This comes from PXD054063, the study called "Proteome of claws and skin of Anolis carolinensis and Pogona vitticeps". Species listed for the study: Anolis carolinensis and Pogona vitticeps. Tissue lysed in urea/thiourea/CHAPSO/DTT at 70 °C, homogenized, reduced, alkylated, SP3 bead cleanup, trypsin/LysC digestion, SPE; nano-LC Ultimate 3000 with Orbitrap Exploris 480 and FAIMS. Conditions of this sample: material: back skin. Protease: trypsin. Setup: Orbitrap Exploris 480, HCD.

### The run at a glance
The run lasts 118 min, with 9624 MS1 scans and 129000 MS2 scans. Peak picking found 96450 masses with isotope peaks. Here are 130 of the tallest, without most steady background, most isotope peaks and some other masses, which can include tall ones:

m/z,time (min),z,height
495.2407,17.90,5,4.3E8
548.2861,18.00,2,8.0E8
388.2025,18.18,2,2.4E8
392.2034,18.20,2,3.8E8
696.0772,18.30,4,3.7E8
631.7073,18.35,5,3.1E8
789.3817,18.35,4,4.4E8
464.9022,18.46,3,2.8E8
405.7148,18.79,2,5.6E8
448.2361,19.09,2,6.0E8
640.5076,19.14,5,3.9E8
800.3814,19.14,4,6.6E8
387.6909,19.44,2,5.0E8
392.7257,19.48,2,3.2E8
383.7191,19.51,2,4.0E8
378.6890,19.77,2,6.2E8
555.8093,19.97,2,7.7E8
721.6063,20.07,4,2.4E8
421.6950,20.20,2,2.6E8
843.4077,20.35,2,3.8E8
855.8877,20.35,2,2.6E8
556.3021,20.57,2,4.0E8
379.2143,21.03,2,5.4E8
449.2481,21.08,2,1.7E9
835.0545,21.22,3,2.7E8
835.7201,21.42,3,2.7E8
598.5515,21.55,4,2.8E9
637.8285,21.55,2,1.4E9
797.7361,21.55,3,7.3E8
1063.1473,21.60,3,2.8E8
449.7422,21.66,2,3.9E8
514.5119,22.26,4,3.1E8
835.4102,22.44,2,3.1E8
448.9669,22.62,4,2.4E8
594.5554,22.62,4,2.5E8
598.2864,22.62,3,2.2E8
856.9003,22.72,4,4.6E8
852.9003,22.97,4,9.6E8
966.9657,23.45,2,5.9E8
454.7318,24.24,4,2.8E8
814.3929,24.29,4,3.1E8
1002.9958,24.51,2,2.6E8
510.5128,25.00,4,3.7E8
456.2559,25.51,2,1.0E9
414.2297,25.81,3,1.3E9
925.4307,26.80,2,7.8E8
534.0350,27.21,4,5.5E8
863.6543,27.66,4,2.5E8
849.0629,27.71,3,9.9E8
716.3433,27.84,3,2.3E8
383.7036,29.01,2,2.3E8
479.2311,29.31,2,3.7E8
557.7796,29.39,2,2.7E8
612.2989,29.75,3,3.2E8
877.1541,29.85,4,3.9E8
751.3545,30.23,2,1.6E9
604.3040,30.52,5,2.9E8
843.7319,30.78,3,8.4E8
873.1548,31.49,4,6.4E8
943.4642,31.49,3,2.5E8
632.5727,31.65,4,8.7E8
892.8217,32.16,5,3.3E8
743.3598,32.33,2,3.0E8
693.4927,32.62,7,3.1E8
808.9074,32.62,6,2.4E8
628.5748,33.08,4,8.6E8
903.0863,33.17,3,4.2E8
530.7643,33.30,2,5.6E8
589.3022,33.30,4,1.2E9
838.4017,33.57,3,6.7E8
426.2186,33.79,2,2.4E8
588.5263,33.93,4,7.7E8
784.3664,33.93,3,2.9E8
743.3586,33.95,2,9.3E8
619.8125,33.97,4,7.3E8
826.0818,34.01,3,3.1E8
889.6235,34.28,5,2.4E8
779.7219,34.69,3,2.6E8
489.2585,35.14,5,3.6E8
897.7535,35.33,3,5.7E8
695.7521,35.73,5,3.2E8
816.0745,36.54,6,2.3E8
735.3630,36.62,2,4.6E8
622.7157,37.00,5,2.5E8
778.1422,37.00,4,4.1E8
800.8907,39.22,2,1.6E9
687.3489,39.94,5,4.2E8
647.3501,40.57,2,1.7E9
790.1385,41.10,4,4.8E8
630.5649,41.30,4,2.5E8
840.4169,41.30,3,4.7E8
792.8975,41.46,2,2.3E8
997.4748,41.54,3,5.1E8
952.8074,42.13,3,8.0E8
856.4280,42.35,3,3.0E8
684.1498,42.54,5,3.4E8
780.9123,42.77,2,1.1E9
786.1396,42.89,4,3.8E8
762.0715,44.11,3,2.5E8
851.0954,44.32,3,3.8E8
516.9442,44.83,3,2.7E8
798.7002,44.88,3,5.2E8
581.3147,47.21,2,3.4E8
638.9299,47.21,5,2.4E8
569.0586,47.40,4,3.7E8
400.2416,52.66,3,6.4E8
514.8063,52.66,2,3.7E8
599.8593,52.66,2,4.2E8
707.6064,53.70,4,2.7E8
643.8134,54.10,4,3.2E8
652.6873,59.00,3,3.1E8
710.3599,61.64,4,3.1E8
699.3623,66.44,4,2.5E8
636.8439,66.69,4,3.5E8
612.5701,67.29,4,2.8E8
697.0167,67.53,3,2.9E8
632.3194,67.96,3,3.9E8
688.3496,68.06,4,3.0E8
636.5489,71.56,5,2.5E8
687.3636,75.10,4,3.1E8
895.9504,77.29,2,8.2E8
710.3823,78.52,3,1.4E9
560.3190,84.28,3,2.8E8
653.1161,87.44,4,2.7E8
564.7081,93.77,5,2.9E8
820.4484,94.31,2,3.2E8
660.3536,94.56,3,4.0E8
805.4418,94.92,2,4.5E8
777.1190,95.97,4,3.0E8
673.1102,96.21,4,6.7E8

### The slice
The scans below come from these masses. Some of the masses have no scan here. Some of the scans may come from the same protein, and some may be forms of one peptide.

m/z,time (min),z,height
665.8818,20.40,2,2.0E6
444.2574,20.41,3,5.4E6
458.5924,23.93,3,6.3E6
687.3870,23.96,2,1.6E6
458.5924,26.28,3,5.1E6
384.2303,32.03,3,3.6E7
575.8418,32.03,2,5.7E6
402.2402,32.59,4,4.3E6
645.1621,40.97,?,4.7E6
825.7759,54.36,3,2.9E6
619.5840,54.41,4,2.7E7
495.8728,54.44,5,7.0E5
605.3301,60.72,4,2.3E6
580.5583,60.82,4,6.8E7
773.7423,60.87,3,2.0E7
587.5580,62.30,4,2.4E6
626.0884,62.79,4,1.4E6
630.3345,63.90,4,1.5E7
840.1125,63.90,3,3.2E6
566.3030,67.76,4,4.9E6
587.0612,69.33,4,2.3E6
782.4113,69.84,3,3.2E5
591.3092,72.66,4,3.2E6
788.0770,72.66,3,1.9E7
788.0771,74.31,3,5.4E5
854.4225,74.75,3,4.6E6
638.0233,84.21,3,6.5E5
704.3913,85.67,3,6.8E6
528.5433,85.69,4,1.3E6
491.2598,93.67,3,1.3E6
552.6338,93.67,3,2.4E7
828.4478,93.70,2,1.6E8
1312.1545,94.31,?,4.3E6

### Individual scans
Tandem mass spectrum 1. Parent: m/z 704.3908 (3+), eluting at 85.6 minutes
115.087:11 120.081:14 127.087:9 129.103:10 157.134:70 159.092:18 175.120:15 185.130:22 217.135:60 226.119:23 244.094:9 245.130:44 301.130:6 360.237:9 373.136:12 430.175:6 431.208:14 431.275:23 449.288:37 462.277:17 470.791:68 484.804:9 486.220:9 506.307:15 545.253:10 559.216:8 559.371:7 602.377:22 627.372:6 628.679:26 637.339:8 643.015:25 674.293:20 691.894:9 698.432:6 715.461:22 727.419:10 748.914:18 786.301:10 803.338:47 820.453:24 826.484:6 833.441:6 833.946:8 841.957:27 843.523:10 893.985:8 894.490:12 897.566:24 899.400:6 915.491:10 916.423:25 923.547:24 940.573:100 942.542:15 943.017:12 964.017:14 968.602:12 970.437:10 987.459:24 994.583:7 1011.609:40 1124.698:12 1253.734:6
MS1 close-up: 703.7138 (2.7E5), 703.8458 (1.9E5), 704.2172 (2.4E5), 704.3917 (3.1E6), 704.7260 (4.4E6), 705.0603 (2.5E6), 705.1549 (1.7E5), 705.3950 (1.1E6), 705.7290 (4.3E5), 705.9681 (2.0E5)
Best candidate: ALPFWNEEIAPQIK(carb)AGKR, fairly confident, 90%
Assigned peaks: 120.081 Imm-F, 157.134 a2, 159.092 Imm-W, 175.120 y1, 185.130 b2, 217.135 internal PF-CO, 226.119 internal PQ, 244.094 internal NE, 245.130 internal PF, 301.130 internal WN, 360.237 y3, 373.136 internal NEE, 430.175 internal WNE, 431.208 internal PFW, 431.275 y4, 462.277 y8-NH3++, 470.791 y8++, 486.220 internal NEEI, 506.307 y9++, 545.253 internal PFWN, 559.216 internal WNEE, 602.377 y5, 627.372 y11++, 643.015 y16+++, 674.293 internal PFWNE, 691.894 y12++, 698.432 y6-NH3, 715.461 y6, 748.914 y13++, 803.338 internal PFWNEE, 833.441 y14-NH3++, 833.946 y14-NH3++ isotope, 841.957 y14++, 843.523 y7, 915.491 y15++, 923.547 y8-NH3, 940.573 y8, 964.017 y16++, 970.437 b8-NH3, 987.459 b8, 994.583 y9-NH3, 1011.609 y9, 1124.698 y10, 1253.734 y11

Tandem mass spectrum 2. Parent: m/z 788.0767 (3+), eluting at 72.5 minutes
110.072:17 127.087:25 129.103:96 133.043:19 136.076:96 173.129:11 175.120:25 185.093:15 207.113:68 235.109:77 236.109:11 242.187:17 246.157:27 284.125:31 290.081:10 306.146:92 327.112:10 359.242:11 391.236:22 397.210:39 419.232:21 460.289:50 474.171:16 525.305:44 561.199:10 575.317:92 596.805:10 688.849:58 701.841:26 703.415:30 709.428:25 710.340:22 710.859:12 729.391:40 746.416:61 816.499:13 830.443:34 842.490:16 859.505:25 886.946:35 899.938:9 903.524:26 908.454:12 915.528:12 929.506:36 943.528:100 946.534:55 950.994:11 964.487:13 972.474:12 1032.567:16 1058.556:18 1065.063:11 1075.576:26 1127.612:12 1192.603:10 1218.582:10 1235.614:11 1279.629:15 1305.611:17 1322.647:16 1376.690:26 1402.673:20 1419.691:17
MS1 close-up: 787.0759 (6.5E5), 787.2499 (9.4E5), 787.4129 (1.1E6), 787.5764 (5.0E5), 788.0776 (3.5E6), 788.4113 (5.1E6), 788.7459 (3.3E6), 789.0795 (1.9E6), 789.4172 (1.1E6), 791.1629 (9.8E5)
Best candidate: YAALKPGELPSC(cam)ESLK(carb)DTIAR, fairly confident, 90%
Assigned peaks: 133.043 Imm-C(cam), 136.076 Imm-Y, 175.120 y1, 185.093 internal PS, 207.113 a2, 235.109 b2, 236.109 b2 isotope, 242.187 internal LK, 246.157 y2, 284.125 internal PGE, 290.081 internal C(cam)E, 306.146 b3, 359.242 y3, 391.236 a4, 397.210 internal PGEL, 419.232 b4, 460.289 y4, 561.199 internal PSC(cam)ES, 575.317 y5, 701.841 y12-NH3++, 729.391 y6-NH3, 746.416 y6, 830.443 b8, 859.505 y7, 899.938 y16-NH3++, 908.454 y16++, 915.528 a9, 929.506 y8-NH3, 943.528 b9, 946.534 y8, 1058.556 y9-NH3, 1075.576 y9, 1127.612 b11, 1218.582 y10-NH3, 1235.614 y10, 1305.611 y11-NH3, 1322.647 y11, 1402.673 y12-NH3, 1419.691 y12

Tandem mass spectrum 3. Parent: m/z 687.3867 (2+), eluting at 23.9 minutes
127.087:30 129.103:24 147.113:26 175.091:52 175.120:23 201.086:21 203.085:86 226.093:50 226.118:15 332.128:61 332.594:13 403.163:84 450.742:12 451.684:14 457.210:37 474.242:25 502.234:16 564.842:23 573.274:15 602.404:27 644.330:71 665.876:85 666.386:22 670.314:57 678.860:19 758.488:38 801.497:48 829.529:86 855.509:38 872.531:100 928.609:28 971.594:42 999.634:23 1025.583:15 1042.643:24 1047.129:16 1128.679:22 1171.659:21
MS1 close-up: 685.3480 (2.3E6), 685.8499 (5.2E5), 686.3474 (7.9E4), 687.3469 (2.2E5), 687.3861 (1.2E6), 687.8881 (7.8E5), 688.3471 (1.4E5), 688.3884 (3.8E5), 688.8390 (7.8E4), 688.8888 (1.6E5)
Best candidate: AMEAVAAQGK(carb)VKK, tentative, 45%; or AMEAVAAQGKVK(carb)K, tentative, 40%
Assigned peaks, taking the likeliest candidate: 129.103 y1-H2O, 147.113 y1, 175.091 a2, 201.086 internal EA, 203.085 b2, 332.128 b3, 403.163 b4, 474.242 a5, 502.234 b5, 573.274 b6, 602.404 y5, 678.860 prec-NH3++, 801.497 y7, 855.509 y8-NH3, 872.531 y8, 971.594 y9, 1042.643 y10, 1171.659 y11

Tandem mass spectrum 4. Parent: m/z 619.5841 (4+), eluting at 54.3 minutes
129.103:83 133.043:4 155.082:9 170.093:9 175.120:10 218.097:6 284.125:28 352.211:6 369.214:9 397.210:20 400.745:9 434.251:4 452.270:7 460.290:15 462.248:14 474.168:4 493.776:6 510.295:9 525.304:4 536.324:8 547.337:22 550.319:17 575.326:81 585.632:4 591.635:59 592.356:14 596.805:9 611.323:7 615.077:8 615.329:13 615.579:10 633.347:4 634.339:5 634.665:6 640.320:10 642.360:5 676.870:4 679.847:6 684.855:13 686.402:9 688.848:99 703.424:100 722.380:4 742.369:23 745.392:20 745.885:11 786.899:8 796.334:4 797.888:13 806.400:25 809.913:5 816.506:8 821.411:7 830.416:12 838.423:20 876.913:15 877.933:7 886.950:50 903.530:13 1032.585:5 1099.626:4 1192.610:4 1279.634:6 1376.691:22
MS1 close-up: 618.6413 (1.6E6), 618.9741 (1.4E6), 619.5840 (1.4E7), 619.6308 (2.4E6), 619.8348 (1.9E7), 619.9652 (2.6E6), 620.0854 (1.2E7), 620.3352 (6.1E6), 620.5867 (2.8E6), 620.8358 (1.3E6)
Best candidate: RYAALKPGELPSC(cam)ESLKDTIAR, confident, 99%
Assigned peaks: 133.043 Imm-C(cam), 155.082 internal PG, 175.120 y1, 284.125 internal PGE, 397.210 internal PGEL, 400.745 b7++, 434.251 a4, 452.270 y8++, 460.290 y4, 462.248 b4, 474.168 internal PSC(cam)E, 493.776 b9++, 547.337 a5, 550.319 b10++, 575.326 b5, 591.635 b16+++, 596.805 y10++, 615.077 prec-H2O++++, 615.329 prec-NH3++++, 615.579 prec-NH3++++ isotope, 634.339 b17+++, 640.320 y11++, 642.360 b12++, 679.847 y12-H2O++, 686.402 b6-NH3, 688.848 y12++, 703.424 b6, 722.380 b13++, 745.392 y13++, 786.899 b14++, 809.913 y14++, 816.506 y7, 821.411 b15-H2O++, 830.416 b15++, 838.423 y15++, 886.950 b16++, 903.530 y8, 1032.585 y9, 1099.626 b10, 1192.610 y10, 1279.634 y11, 1376.691 y12

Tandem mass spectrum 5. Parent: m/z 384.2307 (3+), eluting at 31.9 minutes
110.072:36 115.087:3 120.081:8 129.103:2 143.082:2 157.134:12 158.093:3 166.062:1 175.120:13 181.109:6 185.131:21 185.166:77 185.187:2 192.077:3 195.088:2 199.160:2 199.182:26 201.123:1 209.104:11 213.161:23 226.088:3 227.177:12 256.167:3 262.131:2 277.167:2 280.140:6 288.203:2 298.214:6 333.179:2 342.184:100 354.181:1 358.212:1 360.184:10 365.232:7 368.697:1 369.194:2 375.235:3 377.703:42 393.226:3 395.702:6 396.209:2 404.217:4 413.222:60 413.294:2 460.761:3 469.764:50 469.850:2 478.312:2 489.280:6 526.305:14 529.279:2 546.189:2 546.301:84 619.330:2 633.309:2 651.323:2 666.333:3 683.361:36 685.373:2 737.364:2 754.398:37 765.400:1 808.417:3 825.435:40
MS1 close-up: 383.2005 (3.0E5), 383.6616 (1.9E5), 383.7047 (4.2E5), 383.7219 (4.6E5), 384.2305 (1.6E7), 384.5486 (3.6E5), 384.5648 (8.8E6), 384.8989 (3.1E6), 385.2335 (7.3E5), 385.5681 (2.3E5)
Best candidate: VLIAAHGNSLR, confident, 99%
Assigned peaks: 110.072 Imm-H, 115.087 internal AA-CO, 143.082 internal AA, 157.134 internal IA-CO, 158.093 y1-NH3, 175.120 y1, 181.109 internal AH-CO, 185.131 internal IA, 185.166 a2, 195.088 internal HG, 199.182 internal LI-CO, 201.123 internal SL, 209.104 internal AH, 213.161 b2, 227.177 internal LI, 256.167 internal IAA, 280.140 internal AAH, 288.203 y2, 298.214 internal LIA, 333.179 y6-H2O++, 342.184 y6++, 358.212 y3-NH3, 368.697 y7-H2O++, 375.235 y3, 377.703 y7++, 393.226 internal IAAH, 404.217 y8-H2O++, 413.222 y8++, 460.761 y9-H2O++, 469.764 y9++, 489.280 y4, 526.305 y10++, 529.279 y5-NH3, 546.301 y5, 666.333 y6-NH3, 683.361 y6, 754.398 y7, 825.435 y8

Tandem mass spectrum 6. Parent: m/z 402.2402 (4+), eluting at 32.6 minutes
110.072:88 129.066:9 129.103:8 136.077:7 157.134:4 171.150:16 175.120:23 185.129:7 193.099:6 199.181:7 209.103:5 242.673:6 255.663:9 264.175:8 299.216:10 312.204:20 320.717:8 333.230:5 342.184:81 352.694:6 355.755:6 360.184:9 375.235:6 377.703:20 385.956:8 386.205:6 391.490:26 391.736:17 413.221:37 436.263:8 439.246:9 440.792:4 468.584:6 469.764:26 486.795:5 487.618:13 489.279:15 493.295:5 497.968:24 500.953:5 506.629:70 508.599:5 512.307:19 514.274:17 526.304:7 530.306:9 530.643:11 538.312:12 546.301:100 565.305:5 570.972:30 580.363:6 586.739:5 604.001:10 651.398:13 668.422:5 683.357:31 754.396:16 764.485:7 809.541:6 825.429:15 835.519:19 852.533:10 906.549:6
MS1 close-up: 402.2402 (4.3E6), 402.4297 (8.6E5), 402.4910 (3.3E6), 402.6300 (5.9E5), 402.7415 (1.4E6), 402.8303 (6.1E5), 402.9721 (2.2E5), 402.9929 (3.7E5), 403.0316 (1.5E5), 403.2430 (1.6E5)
Against scan 5, this peptide measures about 455.26 Da heavier. Shared peaks include that scan's y6, y6++, y7, y7++, y8, y8++, y9++ and y10++. Shifted by that mass: that scan's b2 to 668.422 (b6 here).
Best candidate: AGK(carb)RVLIAAHGNSLR, leaning, 75%; or (carb)-AGKRVLIAAHGNSLR, doubtful, 5%
Assigned peaks, taking the likeliest candidate: 110.072 Imm-H, 129.066 b2, 157.134 internal IA-CO, 175.120 y1, 185.129 internal IA, 209.103 internal AH, 342.184 y6++, 375.235 y3, 377.703 y7++, 413.221 y8++, 436.263 y12+++, 439.246 b4-NH3, 469.764 y9++, 489.279 y4, 493.295 y13+++, 512.307 y14+++, 526.304 y10++, 538.312 b5-NH3, 546.301 y5, 651.398 b6-NH3, 668.422 b6, 683.357 y6, 754.396 y7, 764.485 b7-NH3, 825.429 y8, 835.519 b8-NH3, 852.533 b8, 906.549 b9-NH3

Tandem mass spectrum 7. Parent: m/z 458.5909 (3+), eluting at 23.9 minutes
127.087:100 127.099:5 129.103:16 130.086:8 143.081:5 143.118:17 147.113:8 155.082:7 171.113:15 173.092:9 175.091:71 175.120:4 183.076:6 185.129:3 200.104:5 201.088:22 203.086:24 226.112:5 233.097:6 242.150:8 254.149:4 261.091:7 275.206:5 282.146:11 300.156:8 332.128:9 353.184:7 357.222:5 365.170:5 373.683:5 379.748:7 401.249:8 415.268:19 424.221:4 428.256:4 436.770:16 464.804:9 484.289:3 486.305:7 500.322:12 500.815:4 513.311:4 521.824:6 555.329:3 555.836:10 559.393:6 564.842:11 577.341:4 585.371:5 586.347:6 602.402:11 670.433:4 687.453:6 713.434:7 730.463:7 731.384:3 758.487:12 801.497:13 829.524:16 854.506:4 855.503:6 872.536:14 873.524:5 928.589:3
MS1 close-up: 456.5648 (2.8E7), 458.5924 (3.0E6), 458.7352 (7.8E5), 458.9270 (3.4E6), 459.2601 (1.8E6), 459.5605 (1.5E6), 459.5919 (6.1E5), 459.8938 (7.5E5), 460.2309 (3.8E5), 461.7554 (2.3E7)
Best candidate: AMEAVAAQGK(carb)VKK, leaning, 75%; or AMEAVAAQGKVK(carb)K, doubtful, 5%
Assigned peaks, taking the likeliest candidate: 129.103 y1-H2O, 130.086 y1-NH3, 147.113 y1, 175.091 a2, 203.086 b2, 242.150 internal AVA, 275.206 y2, 282.146 internal EAV-H2O, 300.156 internal EAV, 332.128 b3, 357.222 y6-NH3++, 401.249 y7++, 428.256 y8-NH3++, 436.770 y8++, 486.305 y9++, 513.311 y10-NH3++, 521.824 y10++, 577.341 y11-H2O++, 585.371 y5-NH3, 586.347 y11++, 602.402 y5, 713.434 y6-NH3, 730.463 y6, 801.497 y7, 855.503 y8-NH3, 872.536 y8

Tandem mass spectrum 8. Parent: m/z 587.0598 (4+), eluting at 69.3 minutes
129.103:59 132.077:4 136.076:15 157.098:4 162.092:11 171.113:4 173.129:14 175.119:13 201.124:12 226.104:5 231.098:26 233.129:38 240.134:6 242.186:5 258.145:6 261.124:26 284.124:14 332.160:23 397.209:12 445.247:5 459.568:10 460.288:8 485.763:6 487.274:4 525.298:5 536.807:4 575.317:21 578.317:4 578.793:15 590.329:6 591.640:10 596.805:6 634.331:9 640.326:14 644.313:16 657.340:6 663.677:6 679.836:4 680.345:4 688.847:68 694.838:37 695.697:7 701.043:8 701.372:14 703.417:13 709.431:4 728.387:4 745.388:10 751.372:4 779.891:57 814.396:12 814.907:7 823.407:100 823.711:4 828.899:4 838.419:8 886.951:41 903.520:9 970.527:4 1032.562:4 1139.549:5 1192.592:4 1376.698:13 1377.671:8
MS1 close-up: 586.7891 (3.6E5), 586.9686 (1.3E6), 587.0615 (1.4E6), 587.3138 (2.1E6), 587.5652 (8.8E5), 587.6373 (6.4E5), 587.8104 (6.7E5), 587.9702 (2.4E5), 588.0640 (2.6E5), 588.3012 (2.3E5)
Relative to scan 2, the neutral mass is about 17.00 Da lighter. Recurring here: scan 2's y1, y4 and y5.
Best candidate: (+26)-YAALKPGELPSC(cam)ESLKDTIAR, fairly confident, 85%
Assigned peaks: 136.076 Imm-Y, 162.092 a1, 173.129 internal SL-CO, 175.119 y1, 201.124 internal SL, 233.129 a2, 242.186 internal LK, 261.124 b2, 284.124 internal PGE, 332.160 b3, 397.209 internal PGEL, 445.247 b4, 459.568 y12+++, 460.288 y4, 575.317 y5, 591.640 y16+++, 596.805 y10++, 634.331 y17+++, 640.326 y11++, 657.340 b12++, 679.836 y12-H2O++, 680.345 y12-NH3++, 688.847 y12++, 695.697 y19+++, 703.417 y6, 745.388 y13++, 838.419 y15++, 886.951 y16++, 903.520 y8, 1032.562 y9, 1192.592 y10, 1376.698 y12

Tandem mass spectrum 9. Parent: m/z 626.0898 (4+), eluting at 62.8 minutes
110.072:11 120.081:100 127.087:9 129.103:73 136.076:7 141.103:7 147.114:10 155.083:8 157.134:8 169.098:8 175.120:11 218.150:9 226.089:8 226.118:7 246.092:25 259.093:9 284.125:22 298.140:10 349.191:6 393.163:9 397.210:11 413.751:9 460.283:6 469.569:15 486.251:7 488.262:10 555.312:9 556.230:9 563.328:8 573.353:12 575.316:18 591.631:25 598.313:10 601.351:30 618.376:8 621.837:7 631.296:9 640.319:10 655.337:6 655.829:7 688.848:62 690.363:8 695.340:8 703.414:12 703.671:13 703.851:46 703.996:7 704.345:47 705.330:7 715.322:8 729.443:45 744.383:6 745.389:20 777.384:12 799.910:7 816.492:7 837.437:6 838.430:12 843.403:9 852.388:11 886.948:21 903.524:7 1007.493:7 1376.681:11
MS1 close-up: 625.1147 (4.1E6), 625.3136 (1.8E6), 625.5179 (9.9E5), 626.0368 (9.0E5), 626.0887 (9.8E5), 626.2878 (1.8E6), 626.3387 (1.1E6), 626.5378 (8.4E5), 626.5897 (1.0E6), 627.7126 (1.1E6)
Best candidate: (+26)-RYAALKPGELPSC(cam)ESLKDTIAR, doubtful, 35%
Assigned peaks: 136.076 Imm-Y, 175.120 y1, 284.125 internal PGE, 397.210 internal PGEL, 413.751 b7++, 460.283 y4, 488.262 b4, 563.328 b10++, 573.353 a5, 575.316 y5, 591.631 y16+++, 601.351 b5, 621.837 prec-NH3++++, 640.319 y11++, 688.848 y12++, 703.414 y6, 729.443 b6, 745.389 y13++, 799.910 b14++, 816.492 y7, 838.430 y15++, 843.403 b15++, 886.948 y16++, 903.524 y8, 1376.681 y12

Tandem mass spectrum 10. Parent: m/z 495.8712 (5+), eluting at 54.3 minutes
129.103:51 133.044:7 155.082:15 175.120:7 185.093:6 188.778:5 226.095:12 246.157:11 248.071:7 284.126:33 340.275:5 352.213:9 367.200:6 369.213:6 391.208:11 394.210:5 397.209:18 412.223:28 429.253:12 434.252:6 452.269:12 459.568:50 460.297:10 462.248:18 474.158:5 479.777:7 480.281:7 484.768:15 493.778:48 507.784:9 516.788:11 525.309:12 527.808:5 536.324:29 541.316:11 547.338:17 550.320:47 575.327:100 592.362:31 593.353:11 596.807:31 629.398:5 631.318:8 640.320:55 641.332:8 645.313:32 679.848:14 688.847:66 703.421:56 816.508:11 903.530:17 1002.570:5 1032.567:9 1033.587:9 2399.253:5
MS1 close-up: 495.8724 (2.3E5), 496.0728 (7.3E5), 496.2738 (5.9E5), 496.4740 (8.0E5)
Same neutral mass as scan 4, in a different charge state and at about the same time. The peaks in common include scan 4's y1, y7, y8, y8++, y9, y10++, y11++ and y12++.
Best candidate: RYAALKPGELPSC(cam)ESLKDTIAR, confident, 99%
Assigned peaks: 133.044 Imm-C(cam), 155.082 internal PG, 175.120 y1, 185.093 internal PS, 246.157 y2, 248.071 internal SC(cam), 284.126 internal PGE, 352.213 b6++, 391.208 b3, 397.209 internal PGEL, 412.223 internal KPGE, 429.253 b8++, 434.252 a4, 452.269 y8++, 459.568 y12+++, 462.248 b4, 484.768 b9-H2O++, 493.778 b9++, 507.784 y9-H2O++, 516.788 y9++, 541.316 b10-H2O++, 547.338 a5, 550.320 b10++, 575.327 b5, 596.807 y10++, 631.318 y11-H2O++, 640.320 y11++, 679.848 y12-H2O++, 688.847 y12++, 703.421 b6, 816.508 y7, 903.530 y8, 1032.567 y9

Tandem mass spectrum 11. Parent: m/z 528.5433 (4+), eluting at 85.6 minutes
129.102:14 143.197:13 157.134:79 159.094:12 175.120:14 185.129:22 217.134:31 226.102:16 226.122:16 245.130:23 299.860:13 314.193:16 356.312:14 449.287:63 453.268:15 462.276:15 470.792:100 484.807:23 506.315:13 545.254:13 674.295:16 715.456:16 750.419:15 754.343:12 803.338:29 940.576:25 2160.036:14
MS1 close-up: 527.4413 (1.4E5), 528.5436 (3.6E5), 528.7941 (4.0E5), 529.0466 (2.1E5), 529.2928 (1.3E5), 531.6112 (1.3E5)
Best candidate: ALPFWNEEIAPQIKAGK(carb)R, doubtful, 20%; or ALPFWNEEIAPQIK(carb)AGKR, doubtful, 15%
Assigned peaks, taking the likeliest candidate: 157.134 a2, 159.094 Imm-W, 175.120 y1, 185.129 b2, 217.134 internal PF-CO, 226.122 internal PQ, 245.130 internal PF, 314.193 y8+++, 462.276 y8-NH3++, 470.792 y8++, 506.315 y9++, 545.254 internal PFWN, 674.295 internal PFWNE, 715.456 y6, 803.338 internal PFWNEE, 940.576 y8

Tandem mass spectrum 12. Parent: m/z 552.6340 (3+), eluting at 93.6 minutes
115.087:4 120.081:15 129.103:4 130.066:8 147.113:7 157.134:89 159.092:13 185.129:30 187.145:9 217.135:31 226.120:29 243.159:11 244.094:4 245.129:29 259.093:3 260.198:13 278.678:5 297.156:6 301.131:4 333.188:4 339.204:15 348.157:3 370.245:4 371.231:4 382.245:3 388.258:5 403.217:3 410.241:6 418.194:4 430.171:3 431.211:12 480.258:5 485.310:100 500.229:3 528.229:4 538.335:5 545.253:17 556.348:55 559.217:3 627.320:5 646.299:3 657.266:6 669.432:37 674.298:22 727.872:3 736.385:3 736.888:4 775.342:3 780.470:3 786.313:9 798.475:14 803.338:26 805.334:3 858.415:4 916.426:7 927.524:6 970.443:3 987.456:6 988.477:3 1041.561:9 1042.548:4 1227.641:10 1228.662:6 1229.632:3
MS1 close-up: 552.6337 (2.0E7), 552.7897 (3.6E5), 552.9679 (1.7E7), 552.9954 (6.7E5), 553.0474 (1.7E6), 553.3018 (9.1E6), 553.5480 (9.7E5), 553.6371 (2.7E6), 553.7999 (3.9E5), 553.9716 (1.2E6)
Compared with scan 1, the neutral mass is about 455.27 Da lighter. Recurring here: that scan's b2 and b8. Moved by the same mass, divided by the ion's charge: scan 1's y6 to 260.198 (y2 here), y7 to 388.258 (y3 here), y8 to 485.310 (y4 here), y8++ to 243.159 (y4++ here), y9 to 556.348 (y5 here).
Best candidate: ALPFWNEEIAPQIK, confident, 99%
Assigned peaks: 120.081 Imm-F, 129.103 y1-H2O, 147.113 y1, 157.134 a2, 159.092 Imm-W, 185.129 b2, 217.135 internal PF-CO, 226.120 internal PQ, 243.159 y4++, 244.094 internal NE, 245.129 internal PF, 259.093 internal EE, 260.198 y2, 278.678 y5++, 297.156 internal APQ, 301.131 internal WN, 339.204 internal PQI, 370.245 y3-H2O, 371.231 y3-NH3, 388.258 y3, 410.241 internal IAPQ, 430.171 internal WNE, 431.211 internal PFW, 485.310 y4, 545.253 internal PFWN, 556.348 y5, 559.217 internal WNEE, 669.432 y6, 674.298 internal PFWNE, 727.872 y12-NH3++, 736.385 y12++, 736.888 y12++ isotope, 780.470 y7-H2O, 798.475 y7, 803.338 internal PFWNEE, 858.415 b7, 927.524 y8, 970.443 b8-NH3, 987.456 b8, 1041.561 y9, 1227.641 y10

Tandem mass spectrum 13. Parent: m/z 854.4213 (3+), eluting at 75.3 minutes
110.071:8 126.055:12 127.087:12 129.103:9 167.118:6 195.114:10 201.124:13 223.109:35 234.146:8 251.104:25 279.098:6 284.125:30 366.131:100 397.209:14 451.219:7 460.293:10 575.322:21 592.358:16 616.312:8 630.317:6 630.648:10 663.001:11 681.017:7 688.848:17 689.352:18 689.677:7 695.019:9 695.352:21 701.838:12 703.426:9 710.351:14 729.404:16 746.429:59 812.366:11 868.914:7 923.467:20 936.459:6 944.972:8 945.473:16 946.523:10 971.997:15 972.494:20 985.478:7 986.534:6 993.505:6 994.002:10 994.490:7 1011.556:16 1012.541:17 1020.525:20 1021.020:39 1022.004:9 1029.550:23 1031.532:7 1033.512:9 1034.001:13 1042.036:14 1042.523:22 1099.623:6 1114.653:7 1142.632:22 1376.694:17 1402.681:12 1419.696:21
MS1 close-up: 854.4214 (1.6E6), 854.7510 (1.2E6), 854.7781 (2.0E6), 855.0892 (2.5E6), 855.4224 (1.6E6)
Best candidate: no confident match

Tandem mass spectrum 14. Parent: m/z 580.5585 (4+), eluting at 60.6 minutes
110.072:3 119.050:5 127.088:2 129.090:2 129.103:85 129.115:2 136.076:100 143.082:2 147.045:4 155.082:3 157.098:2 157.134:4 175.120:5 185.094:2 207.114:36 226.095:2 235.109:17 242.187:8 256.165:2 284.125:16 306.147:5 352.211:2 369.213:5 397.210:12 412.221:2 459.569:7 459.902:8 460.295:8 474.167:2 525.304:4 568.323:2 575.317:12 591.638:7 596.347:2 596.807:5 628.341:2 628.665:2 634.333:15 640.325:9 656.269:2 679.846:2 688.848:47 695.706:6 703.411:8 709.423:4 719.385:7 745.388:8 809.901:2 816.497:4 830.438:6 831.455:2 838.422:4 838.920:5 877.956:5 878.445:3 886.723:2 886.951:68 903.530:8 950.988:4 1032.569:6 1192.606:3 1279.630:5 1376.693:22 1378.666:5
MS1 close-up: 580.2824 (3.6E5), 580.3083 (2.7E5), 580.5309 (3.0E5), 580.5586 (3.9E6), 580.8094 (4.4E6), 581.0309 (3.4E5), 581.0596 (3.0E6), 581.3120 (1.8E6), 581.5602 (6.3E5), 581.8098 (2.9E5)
Compared with scan 8, this peptide measures about 26.01 Da lighter. Recurring here: that scan's y12++, y12+++, y13++, y15++, y16++, y16+++, y17+++ and y19+++. Moved by the same mass: that scan's b3 to 306.147.
Best candidate: YAALKPGELPSC(cam)ESLKDTIAR, confident, 99%
Assigned peaks: 127.088 internal PG-CO, 129.115 Imm-R, 136.076 Imm-Y, 143.082 internal AA, 155.082 internal PG, 157.098 internal PS-CO, 175.120 y1, 185.094 internal PS, 207.114 a2, 235.109 b2, 242.187 internal LK, 256.165 internal AAL, 284.125 internal PGE, 306.147 b3, 352.211 y6++, 397.210 internal PGEL, 412.221 internal KPGE, 459.569 y12+++, 459.902 y12+++ isotope, 460.295 y4, 474.167 internal PSC(cam)E, 575.317 y5, 591.638 y16+++, 596.807 y10++, 634.333 y17+++, 640.325 y11++, 679.846 y12-H2O++, 688.848 y12++, 695.706 y19+++, 703.411 y6, 719.385 y20+++, 745.388 y13++, 809.901 y14++, 816.497 y7, 830.438 b8, 838.422 y15++, 838.920 y15++ isotope, 877.956 y16-H2O++, 878.445 y16-NH3++, 886.951 y16++, 903.530 y8, 950.988 y17++, 1032.569 y9, 1192.606 y10, 1279.630 y11, 1376.693 y12

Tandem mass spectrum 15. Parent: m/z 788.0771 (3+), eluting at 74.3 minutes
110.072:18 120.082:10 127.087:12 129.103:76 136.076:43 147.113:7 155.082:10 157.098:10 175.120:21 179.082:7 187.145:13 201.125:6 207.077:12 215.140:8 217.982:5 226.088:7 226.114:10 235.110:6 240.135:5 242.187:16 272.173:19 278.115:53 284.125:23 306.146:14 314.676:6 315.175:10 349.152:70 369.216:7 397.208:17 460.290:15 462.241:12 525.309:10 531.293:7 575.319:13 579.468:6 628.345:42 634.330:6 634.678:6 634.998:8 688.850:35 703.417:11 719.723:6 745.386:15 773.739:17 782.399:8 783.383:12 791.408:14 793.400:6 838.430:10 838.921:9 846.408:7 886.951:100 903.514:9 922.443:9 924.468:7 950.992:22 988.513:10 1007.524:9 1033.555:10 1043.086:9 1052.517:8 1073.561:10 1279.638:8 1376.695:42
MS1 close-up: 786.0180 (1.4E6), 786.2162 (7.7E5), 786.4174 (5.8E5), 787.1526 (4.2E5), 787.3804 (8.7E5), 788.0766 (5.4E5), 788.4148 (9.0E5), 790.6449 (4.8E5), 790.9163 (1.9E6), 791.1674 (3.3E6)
The same precursor as scan 2, but 2 min later. A modification may sit on another residue here, which would move the fragments between the two sites. Shared peaks include that scan's y1, y4 and y5.
Best candidate: (carb)-YAALKPGELPSC(cam)ESLKDTIAR, fairly confident, 90%
Assigned peaks: 127.087 internal PG-CO, 136.076 Imm-Y, 155.082 internal PG, 175.120 y1, 179.082 a1, 187.145 internal TI-CO, 201.125 internal SL, 207.077 b1, 215.140 internal TI, 242.187 internal LK, 278.115 b2, 284.125 internal PGE, 349.152 b3, 397.208 internal PGEL, 460.290 y4, 462.241 b4, 575.319 y5, 688.850 y12++, 703.417 y6, 745.386 y13++, 782.399 prec-NH3+++, 838.430 y15++, 886.951 y16++, 950.992 y17++, 1279.638 y11, 1376.695 y12

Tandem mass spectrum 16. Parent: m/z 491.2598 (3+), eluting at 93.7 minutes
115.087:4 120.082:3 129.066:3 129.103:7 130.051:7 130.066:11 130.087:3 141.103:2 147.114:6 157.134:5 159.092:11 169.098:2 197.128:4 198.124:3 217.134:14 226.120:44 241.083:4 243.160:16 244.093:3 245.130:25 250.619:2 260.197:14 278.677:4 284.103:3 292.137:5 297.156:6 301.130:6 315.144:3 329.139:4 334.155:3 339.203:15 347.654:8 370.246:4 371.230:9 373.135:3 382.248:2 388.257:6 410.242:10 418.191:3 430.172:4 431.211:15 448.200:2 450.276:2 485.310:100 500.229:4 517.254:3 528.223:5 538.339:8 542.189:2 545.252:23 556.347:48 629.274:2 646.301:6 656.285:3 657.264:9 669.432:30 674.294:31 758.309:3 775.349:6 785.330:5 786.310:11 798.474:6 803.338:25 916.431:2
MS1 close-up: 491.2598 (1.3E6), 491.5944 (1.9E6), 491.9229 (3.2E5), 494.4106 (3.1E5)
Relative to scan 12, this peptide measures about 184.12 Da lighter. The two peak together, so the shorter may have broken off the longer in the ion source. Recurring here: scan 12's y2, y3, y4, y4++, y5, y5++, y6 and y7. Moved by the same mass: scan 12's b7 to 674.294 (b5 here), b8 to 803.338 (b6 here).
Best candidate: PFWNEEIAPQIK, confident, 99%
Assigned peaks: 120.082 Imm-F, 129.103 y1-H2O, 130.087 y1-NH3, 141.103 internal AP-CO, 147.114 y1, 159.092 Imm-W, 169.098 internal AP, 198.124 internal PQ-CO, 217.134 a2, 226.120 internal PQ, 243.160 y4++, 244.093 internal NE, 245.130 b2, 260.197 y2, 278.677 y5++, 297.156 internal APQ, 301.130 internal WN, 334.155 internal FW, 339.203 internal PQI, 370.246 y3-H2O, 371.230 y3-NH3, 373.135 internal NEE, 388.257 y3, 410.242 internal IAPQ, 430.172 internal WNE, 431.211 b3, 448.200 internal FWN, 485.310 y4, 517.254 a4, 528.223 b4-NH3, 545.252 b4, 556.347 y5, 646.301 a5, 656.285 b5-H2O, 657.264 b5-NH3, 669.432 y6, 674.294 b5, 775.349 a6, 785.330 b6-H2O, 786.310 b6-NH3, 798.474 y7, 803.338 b6, 916.431 b7

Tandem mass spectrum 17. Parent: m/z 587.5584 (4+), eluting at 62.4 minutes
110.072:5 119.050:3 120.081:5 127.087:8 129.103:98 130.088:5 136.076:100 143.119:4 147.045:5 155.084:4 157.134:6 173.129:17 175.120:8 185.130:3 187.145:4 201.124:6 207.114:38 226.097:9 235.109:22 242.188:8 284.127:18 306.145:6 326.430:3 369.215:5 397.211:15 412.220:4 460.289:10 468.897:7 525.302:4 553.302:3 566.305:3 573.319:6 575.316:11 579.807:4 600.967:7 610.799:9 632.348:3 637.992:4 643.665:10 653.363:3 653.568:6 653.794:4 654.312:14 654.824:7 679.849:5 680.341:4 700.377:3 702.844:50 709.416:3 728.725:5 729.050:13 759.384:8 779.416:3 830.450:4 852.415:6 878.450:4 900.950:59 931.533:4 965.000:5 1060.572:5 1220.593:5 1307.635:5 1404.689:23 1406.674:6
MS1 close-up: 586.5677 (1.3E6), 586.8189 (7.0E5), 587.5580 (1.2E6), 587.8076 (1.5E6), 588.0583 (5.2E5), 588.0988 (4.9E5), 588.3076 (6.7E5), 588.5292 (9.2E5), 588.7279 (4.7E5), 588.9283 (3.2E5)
Relative to scan 14, the neutral mass is about 28.00 Da heavier. Shared peaks include scan 14's b2, b3, b8, y1, y4 and y5. Shifted by that mass, divided by the ion's charge: scan 14's y8 to 931.533, y9 to 1060.572, y10 to 1220.593, y10++ to 610.799, y11 to 1307.635.
Best candidate: YAALKPGELPSC(cam)ES(fo)LKDTIAR, fairly confident, 85%
Assigned peaks: 127.087 internal PG-CO, 136.076 Imm-Y, 155.084 internal PG, 157.134 internal AL-CO, 175.120 y1, 185.130 internal AL, 207.114 a2, 235.109 b2, 242.188 internal LK, 284.127 internal PGE, 306.145 b3, 397.211 internal PGEL, 412.220 internal KPGE, 460.289 y4, 468.897 y12+++, 575.316 y5, 600.967 y16+++, 610.799 y10++, 643.665 y17+++, 654.312 y11++, 702.844 y12++, 728.725 y20+++, 759.384 y13++, 830.450 b8, 852.415 y15++, 878.450 b16-NH3++, 900.950 y16++, 931.533 y8, 965.000 y17++, 1060.572 y9, 1220.593 y10, 1307.635 y11, 1404.689 y12

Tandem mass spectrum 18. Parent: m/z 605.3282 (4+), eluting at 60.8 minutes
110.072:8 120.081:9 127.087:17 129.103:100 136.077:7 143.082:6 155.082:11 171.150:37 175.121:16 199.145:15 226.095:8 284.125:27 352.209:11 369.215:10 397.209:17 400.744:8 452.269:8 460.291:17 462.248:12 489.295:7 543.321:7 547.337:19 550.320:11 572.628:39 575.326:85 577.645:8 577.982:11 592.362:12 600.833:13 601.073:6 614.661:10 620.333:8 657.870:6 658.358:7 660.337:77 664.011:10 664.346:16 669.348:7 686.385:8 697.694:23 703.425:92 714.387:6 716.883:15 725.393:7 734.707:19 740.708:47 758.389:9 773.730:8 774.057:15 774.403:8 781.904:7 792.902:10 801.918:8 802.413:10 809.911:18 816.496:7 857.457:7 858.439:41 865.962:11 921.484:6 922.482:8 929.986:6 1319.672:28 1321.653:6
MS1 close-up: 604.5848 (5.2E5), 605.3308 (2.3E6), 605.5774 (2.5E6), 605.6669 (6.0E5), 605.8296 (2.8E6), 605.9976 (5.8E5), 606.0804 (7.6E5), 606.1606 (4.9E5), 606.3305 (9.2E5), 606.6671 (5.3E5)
Compared with scan 4, this peptide measures about 57.02 Da lighter. The peaks in common include that scan's b5, b6, b7++, b10++, y1, y4, y7 and y8++. Moved by the same mass, divided by the ion's charge: that scan's b14++ to 758.389, b16++ to 858.439, b16+++ to 572.628, y12 to 1319.672, y12++ to 660.337.
Best candidate: RYAALKPGELPSCESLKDTIAR, confident, 99%
Assigned peaks: 127.087 internal PG-CO, 136.077 Imm-Y, 143.082 internal AA, 155.082 internal PG, 175.121 y1, 284.125 internal PGE, 352.209 b6++, 397.209 internal PGEL, 400.744 b7++, 452.269 y8++, 460.291 y4, 462.248 b4, 547.337 a5, 550.320 b10++, 572.628 b16+++, 575.326 b5, 600.833 prec-H2O++++, 601.073 prec-NH3++++, 660.337 y12++, 703.425 b6, 716.883 y13++, 758.389 b14++, 792.902 b15-H2O++, 809.911 y15++, 816.496 y7, 858.439 b16++, 922.482 b17++, 1319.672 y12

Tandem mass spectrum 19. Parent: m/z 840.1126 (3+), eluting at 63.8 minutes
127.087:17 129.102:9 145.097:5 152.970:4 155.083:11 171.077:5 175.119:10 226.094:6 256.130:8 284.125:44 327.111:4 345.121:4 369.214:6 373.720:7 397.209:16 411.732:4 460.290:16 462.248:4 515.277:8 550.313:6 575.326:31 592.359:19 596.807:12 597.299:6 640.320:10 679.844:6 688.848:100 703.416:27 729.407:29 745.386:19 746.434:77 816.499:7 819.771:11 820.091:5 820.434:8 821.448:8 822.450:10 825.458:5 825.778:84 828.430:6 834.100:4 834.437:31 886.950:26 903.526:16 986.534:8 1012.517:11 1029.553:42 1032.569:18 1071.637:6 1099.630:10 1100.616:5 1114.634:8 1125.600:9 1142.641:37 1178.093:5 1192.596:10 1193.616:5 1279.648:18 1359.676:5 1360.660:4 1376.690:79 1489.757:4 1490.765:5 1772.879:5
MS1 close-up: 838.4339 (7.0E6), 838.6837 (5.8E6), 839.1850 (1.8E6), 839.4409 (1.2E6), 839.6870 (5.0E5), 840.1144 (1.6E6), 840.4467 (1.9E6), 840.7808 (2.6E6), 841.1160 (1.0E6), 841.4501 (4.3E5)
Relative to scan 10, the neutral mass is about 43.00 Da heavier. The peaks in common include that scan's b5, y1, y7, y8, y9, y10++, y11++ and y12++. Moved by the same mass, divided by the ion's charge: scan 10's b6 to 746.434, b6++ to 373.720, b9++ to 515.277.
Best candidate: RYAALK(carb)PGELPSC(cam)ESLKDTIAR, fairly confident, 90%
Assigned peaks: 127.087 internal PG-CO, 155.083 internal PG, 175.119 y1, 284.125 internal PGE, 327.111 internal PSC(cam)-H2O, 345.121 internal PSC(cam), 373.720 b6++, 397.209 internal PGEL, 460.290 y4, 462.248 b4, 515.277 b9++, 575.326 b5, 596.807 y10++, 640.320 y11++, 679.844 y12-H2O++, 688.848 y12++, 703.416 y6, 729.407 b6-NH3, 745.386 y13++, 746.434 b6, 816.499 y7, 834.100 prec-H2O+++, 834.437 prec-NH3+++, 886.950 y16++, 903.526 y8, 1012.517 b9-NH3, 1029.553 b9, 1032.569 y9, 1114.634 a10, 1125.600 b10-NH3, 1142.641 b10, 1192.596 y10, 1279.648 y11, 1359.676 y12-NH3, 1376.690 y12, 1489.757 y13, 1490.765 y13 isotope, 1772.879 y16

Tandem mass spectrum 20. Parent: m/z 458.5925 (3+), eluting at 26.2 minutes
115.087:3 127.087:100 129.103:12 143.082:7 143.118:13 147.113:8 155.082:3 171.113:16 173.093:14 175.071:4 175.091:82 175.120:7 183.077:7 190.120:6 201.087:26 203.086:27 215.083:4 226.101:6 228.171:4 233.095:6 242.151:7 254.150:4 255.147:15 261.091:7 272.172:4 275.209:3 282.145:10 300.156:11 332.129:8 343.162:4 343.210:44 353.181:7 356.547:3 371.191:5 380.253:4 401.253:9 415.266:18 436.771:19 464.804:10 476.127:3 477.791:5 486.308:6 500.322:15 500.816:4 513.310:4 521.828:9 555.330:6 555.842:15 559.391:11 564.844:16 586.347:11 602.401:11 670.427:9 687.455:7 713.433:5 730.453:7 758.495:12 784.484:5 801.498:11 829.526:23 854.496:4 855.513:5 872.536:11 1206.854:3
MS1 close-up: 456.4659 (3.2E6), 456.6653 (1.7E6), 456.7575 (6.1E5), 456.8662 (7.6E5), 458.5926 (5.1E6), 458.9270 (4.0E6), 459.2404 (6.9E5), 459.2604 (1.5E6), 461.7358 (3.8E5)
Best candidate: AMEAVAAQGK(carb)VKK, leaning, 70%; or AMEAVAAQGKVK(carb)K, doubtful, 10%
Assigned peaks, taking the likeliest candidate: 129.103 y1-H2O, 147.113 y1, 175.091 a2, 203.086 b2, 242.151 internal AVA, 275.209 y2, 282.145 internal EAV-H2O, 300.156 internal EAV, 332.129 b3, 371.191 internal EAVA, 401.253 y7++, 436.771 y8++, 477.791 y9-NH3++, 486.308 y9++, 513.310 y10-NH3++, 521.828 y10++, 586.347 y11++, 602.401 y5, 713.433 y6-NH3, 801.498 y7, 855.513 y8-NH3, 872.536 y8

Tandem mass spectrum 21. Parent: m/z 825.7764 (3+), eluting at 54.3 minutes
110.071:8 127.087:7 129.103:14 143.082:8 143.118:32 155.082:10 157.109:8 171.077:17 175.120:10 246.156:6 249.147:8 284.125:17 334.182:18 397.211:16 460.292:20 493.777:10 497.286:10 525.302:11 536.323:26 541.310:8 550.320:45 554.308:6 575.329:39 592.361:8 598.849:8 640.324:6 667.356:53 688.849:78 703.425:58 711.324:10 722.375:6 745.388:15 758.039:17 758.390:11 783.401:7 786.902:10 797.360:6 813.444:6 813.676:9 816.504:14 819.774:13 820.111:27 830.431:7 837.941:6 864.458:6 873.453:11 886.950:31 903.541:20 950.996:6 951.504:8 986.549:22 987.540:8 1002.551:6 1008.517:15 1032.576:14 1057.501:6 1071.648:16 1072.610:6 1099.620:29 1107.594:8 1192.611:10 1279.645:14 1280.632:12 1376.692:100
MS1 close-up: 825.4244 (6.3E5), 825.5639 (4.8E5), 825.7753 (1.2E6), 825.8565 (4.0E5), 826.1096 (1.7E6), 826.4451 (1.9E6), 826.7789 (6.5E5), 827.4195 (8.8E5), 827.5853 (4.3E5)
The same neutral mass as scan 4, at another charge and at about the same time. Recurring here: that scan's y8, y9, y10, y11, y11++, y12, y12++ and y13++.
Best candidate: RYAALKPGELPSC(cam)ESLKDTIAR, confident, 99%
Assigned peaks: 127.087 internal PG-CO, 143.082 internal AA, 155.082 internal PG, 157.109 y1-H2O, 175.120 y1, 246.156 y2, 284.125 internal PGE, 397.211 internal PGEL, 460.292 y4, 493.777 b9++, 541.310 b10-H2O++, 550.320 b10++, 575.329 b5, 598.849 b11++, 640.324 y11++, 688.849 y12++, 703.425 b6, 722.375 b13++, 745.388 y13++, 786.902 b14++, 816.504 y7, 819.774 prec-H2O+++, 820.111 prec-NH3+++, 830.431 b15++, 886.950 b16++, 903.541 y8, 950.996 b17++, 951.504 b17++ isotope, 986.549 b9, 1008.517 b18++, 1032.576 y9, 1099.620 b10, 1192.611 y10, 1279.645 y11, 1376.692 y12

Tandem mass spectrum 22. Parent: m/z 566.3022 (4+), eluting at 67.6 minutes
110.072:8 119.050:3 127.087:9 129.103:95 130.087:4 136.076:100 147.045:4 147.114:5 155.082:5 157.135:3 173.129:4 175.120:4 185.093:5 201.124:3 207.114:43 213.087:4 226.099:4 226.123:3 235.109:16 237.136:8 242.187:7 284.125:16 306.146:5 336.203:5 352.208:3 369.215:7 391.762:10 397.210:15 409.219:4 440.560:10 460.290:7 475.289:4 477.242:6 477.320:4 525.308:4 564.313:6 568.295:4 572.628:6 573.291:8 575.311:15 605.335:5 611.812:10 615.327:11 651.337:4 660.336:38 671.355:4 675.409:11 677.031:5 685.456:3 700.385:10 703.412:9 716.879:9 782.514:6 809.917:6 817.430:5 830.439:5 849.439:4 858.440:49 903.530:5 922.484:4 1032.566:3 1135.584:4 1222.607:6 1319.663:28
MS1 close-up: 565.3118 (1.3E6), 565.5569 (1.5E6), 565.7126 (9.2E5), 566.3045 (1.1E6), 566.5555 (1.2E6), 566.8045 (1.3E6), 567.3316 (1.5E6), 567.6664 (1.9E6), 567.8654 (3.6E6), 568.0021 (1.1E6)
Against scan 14, the neutral mass is about 57.03 Da lighter. Recurring here: that scan's b8, y1, y4, y5, y6, y6++, y8 and y9. Moved by the same mass, divided by the ion's charge: that scan's y10 to 1135.584, y10++ to 568.295, y11 to 1222.607, y11++ to 611.812, y12 to 1319.663.
Best candidate: YAALKPGELPSCESLKDTIAR, confident, 99%
Assigned peaks: 127.087 internal PG-CO, 136.076 Imm-Y, 155.082 internal PG, 173.129 internal SL-CO, 175.120 y1, 185.093 internal PS, 201.124 internal SL, 207.114 a2, 235.109 b2, 242.187 internal LK, 284.125 internal PGE, 306.146 b3, 352.208 y6++, 397.210 internal PGEL, 440.560 y12+++, 460.290 y4, 564.313 b11++, 568.295 y10++, 572.628 y16+++, 575.311 y5, 611.812 y11++, 615.327 y17+++, 651.337 y12-H2O++, 660.336 y12++, 700.385 y20+++, 703.412 y6, 716.879 y13++, 809.917 y15++, 830.439 b8, 849.439 y16-H2O++, 858.440 y16++, 903.530 y8, 922.484 y17++, 1032.566 y9, 1135.584 y10, 1222.607 y11, 1319.663 y12

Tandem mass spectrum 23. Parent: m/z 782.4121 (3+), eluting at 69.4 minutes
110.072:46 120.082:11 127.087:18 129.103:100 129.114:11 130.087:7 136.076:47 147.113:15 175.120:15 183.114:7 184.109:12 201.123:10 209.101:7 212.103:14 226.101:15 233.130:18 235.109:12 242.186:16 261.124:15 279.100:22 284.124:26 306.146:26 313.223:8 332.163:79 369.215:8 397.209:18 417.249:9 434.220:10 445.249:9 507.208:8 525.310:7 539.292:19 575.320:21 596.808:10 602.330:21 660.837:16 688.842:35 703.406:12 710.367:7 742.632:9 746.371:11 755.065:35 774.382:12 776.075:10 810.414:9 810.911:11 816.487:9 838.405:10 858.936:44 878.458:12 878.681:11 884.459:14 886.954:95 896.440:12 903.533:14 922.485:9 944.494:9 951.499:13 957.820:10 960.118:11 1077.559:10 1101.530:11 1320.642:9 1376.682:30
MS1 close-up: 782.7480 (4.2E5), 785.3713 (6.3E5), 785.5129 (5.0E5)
The same neutral mass as scan 8, at another charge and at about the same time. The peaks in common include that scan's y5, y6, y8, y10++, y12, y12++, y15++ and y16++.
Best candidate: (+26)-YAALKPGELPSC(cam)ESLKDTIAR, fairly confident, 85%
Assigned peaks: 129.114 Imm-R, 136.076 Imm-Y, 175.120 y1, 233.130 a2, 261.124 b2, 284.124 internal PGE, 313.223 internal ALK, 332.163 b3, 397.209 internal PGEL, 417.249 a4, 445.249 b4, 575.320 y5, 596.808 y10++, 688.842 y12++, 703.406 y6, 816.487 y7, 838.405 y15++, 886.954 y16++, 903.533 y8, 1077.559 b20-NH3++, 1376.682 y12

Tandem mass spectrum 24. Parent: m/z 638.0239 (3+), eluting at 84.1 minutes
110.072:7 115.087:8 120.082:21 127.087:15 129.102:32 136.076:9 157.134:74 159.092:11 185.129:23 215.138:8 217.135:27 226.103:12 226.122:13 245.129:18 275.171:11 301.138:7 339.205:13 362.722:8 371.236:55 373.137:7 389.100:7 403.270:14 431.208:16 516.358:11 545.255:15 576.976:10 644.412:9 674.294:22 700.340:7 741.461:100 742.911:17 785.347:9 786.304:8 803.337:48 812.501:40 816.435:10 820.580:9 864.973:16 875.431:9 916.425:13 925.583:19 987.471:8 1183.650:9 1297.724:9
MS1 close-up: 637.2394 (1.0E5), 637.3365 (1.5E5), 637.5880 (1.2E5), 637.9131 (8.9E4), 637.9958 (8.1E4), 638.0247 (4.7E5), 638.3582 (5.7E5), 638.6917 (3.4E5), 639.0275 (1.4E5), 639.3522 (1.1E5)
Against scan 12, the neutral mass is about 256.17 Da heavier. Shared peaks include scan 12's b2 and b8. Moved by the same mass, divided by the ion's charge: that scan's y2 to 516.358 (y5 here), y3 to 644.412 (y6 here), y4++ to 371.236 (y7++ here), y5 to 812.501 (y8 here), y6 to 925.583 (y9 here).
Best candidate: ALPFWNEEIAPQIKAGK, fairly confident, 90%
Assigned peaks: 120.082 Imm-F, 129.102 y1-H2O, 157.134 a2, 159.092 Imm-W, 185.129 b2, 217.135 internal PF-CO, 245.129 internal PF, 275.171 y3, 339.205 internal PQI, 362.722 y7-NH3++, 371.236 y7++, 373.137 internal NEE, 403.270 y4, 431.208 internal PFW, 516.358 y5, 545.255 internal PFWN, 644.412 y6, 674.294 internal PFWNE, 741.461 y7, 803.337 internal PFWNEE, 812.501 y8, 925.583 y9, 987.471 b8, 1183.650 y11, 1297.724 y12

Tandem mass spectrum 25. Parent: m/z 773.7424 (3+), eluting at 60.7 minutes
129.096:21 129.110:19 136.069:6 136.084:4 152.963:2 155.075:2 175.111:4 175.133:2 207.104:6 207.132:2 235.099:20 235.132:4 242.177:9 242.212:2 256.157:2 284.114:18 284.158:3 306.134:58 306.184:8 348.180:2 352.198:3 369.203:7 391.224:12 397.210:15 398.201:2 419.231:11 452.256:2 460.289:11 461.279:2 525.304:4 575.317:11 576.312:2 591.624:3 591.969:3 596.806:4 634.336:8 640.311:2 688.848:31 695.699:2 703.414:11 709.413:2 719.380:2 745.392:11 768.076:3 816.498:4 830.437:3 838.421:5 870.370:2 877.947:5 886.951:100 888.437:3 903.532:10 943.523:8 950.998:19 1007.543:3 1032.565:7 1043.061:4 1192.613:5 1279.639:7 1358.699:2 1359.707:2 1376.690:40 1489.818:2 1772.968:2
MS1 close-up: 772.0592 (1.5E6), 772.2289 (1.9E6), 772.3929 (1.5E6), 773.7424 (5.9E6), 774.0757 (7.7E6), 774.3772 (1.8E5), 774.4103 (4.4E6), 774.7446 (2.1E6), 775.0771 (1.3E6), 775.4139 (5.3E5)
The same neutral mass as scan 14, in a different charge state and at about the same time. The peaks in common include that scan's y10++, y11, y12, y12++, y13++, y15++, y16++ and y17++.
Best candidate: YAALKPGELPSC(cam)ESLKDTIAR, confident, 99%
Assigned peaks: 397.210 internal PGEL, 419.231 b4, 460.289 y4, 575.317 y5, 596.806 y10++, 688.848 y12++, 703.414 y6, 745.392 y13++, 816.498 y7, 830.437 b8, 838.421 y15++, 877.947 y16-H2O++, 886.951 y16++, 903.532 y8, 943.523 b9, 950.998 y17++, 1007.543 y18++, 1032.565 y9, 1043.061 y19++, 1192.613 y10, 1279.639 y11, 1376.690 y12

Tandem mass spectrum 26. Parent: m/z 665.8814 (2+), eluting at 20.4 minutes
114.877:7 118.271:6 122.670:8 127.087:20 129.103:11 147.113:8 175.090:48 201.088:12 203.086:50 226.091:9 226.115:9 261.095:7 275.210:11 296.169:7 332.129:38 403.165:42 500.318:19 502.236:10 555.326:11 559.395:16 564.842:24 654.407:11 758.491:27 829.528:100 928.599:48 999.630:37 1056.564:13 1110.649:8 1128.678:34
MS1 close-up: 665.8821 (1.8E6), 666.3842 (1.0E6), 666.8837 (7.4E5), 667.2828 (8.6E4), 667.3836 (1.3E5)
Best candidate: AMEAVAAQGKVKK, confident, 99%
Assigned peaks: 129.103 y1-H2O, 147.113 y1, 175.090 a2, 201.088 internal EA, 203.086 b2, 275.210 y2, 332.129 b3, 403.165 b4, 500.318 y10++, 502.236 b5, 559.395 y5, 564.842 y11++, 758.491 y7, 829.528 y8, 928.599 y9, 999.630 y10, 1056.564 b11, 1128.678 y11

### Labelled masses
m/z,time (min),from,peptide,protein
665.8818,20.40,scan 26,AMEAVAAQGKVKK,PGAM2
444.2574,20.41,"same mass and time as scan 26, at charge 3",AMEAVAAQGKVKK,PGAM2
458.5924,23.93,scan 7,AMEAVAAQGK(carb)VKK (site uncertain),PGAM2
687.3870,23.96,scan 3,AMEAVAAQGK(carb)VKK (site uncertain),PGAM2
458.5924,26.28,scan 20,AMEAVAAQGK(carb)VKK (uncertain),"PGAM2, if the peptide is right"
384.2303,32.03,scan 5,VLIAAHGNSLR,PGAM2
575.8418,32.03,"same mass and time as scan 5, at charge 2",VLIAAHGNSLR,PGAM2
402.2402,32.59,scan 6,AGK(carb)RVLIAAHGNSLR (site uncertain),PGAM2
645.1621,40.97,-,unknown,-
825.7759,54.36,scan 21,RYAALKPGELPSC(cam)ESLKDTIAR,PGAM2
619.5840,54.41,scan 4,RYAALKPGELPSC(cam)ESLKDTIAR,PGAM2
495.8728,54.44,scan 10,RYAALKPGELPSC(cam)ESLKDTIAR,PGAM2
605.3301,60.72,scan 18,RYAALKPGELPSCESLKDTIAR,PGAM2
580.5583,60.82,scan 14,YAALKPGELPSC(cam)ESLKDTIAR,PGAM2
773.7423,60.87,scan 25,YAALKPGELPSC(cam)ESLKDTIAR,PGAM2
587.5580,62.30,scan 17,YAALKPGELPSC(cam)ES(fo)LKDTIAR,PGAM2
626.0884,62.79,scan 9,(+26)-RYAALKPGELPSC(cam)ESLKDTIAR (only a guess),"PGAM2, if the peptide is right"
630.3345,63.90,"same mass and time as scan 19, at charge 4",RYAALK(carb)PGELPSC(cam)ESLKDTIAR,PGAM2
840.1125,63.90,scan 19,RYAALK(carb)PGELPSC(cam)ESLKDTIAR,PGAM2
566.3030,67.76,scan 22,YAALKPGELPSCESLKDTIAR,PGAM2
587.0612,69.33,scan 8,(+26)-YAALKPGELPSC(cam)ESLKDTIAR,PGAM2
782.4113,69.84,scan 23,(+26)-YAALKPGELPSC(cam)ESLKDTIAR,PGAM2
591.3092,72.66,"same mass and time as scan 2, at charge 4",YAALKPGELPSC(cam)ESLK(carb)DTIAR,PGAM2
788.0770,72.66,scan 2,YAALKPGELPSC(cam)ESLK(carb)DTIAR,PGAM2
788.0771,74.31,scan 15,(carb)-YAALKPGELPSC(cam)ESLKDTIAR,PGAM2
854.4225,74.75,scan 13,unknown,-
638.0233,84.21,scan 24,ALPFWNEEIAPQIKAGK,PGAM2
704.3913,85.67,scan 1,ALPFWNEEIAPQIK(carb)AGKR,PGAM2
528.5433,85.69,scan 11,ALPFWNEEIAPQIKAGK(carb)R (only a guess),"PGAM2, if the peptide is right"
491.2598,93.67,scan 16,PFWNEEIAPQIK,PGAM2
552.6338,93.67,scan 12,ALPFWNEEIAPQIK,PGAM2
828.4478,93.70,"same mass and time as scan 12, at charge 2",ALPFWNEEIAPQIK,PGAM2
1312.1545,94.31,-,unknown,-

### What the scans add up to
- Scans 1, 2, 3, 4, 5, 6, 7, 8, 10, 12, 14, 15, 16, 17, 18, 19, 21, 22, 23, 24, 25 and 26: 9 peptides of Phosphoglycerate mutase (PGAM2, A0A6J0UGJ9). These scans cover residues 141-191 and 242-254 of its 254 residues. Scans 9, 11 and 20 may belong here too.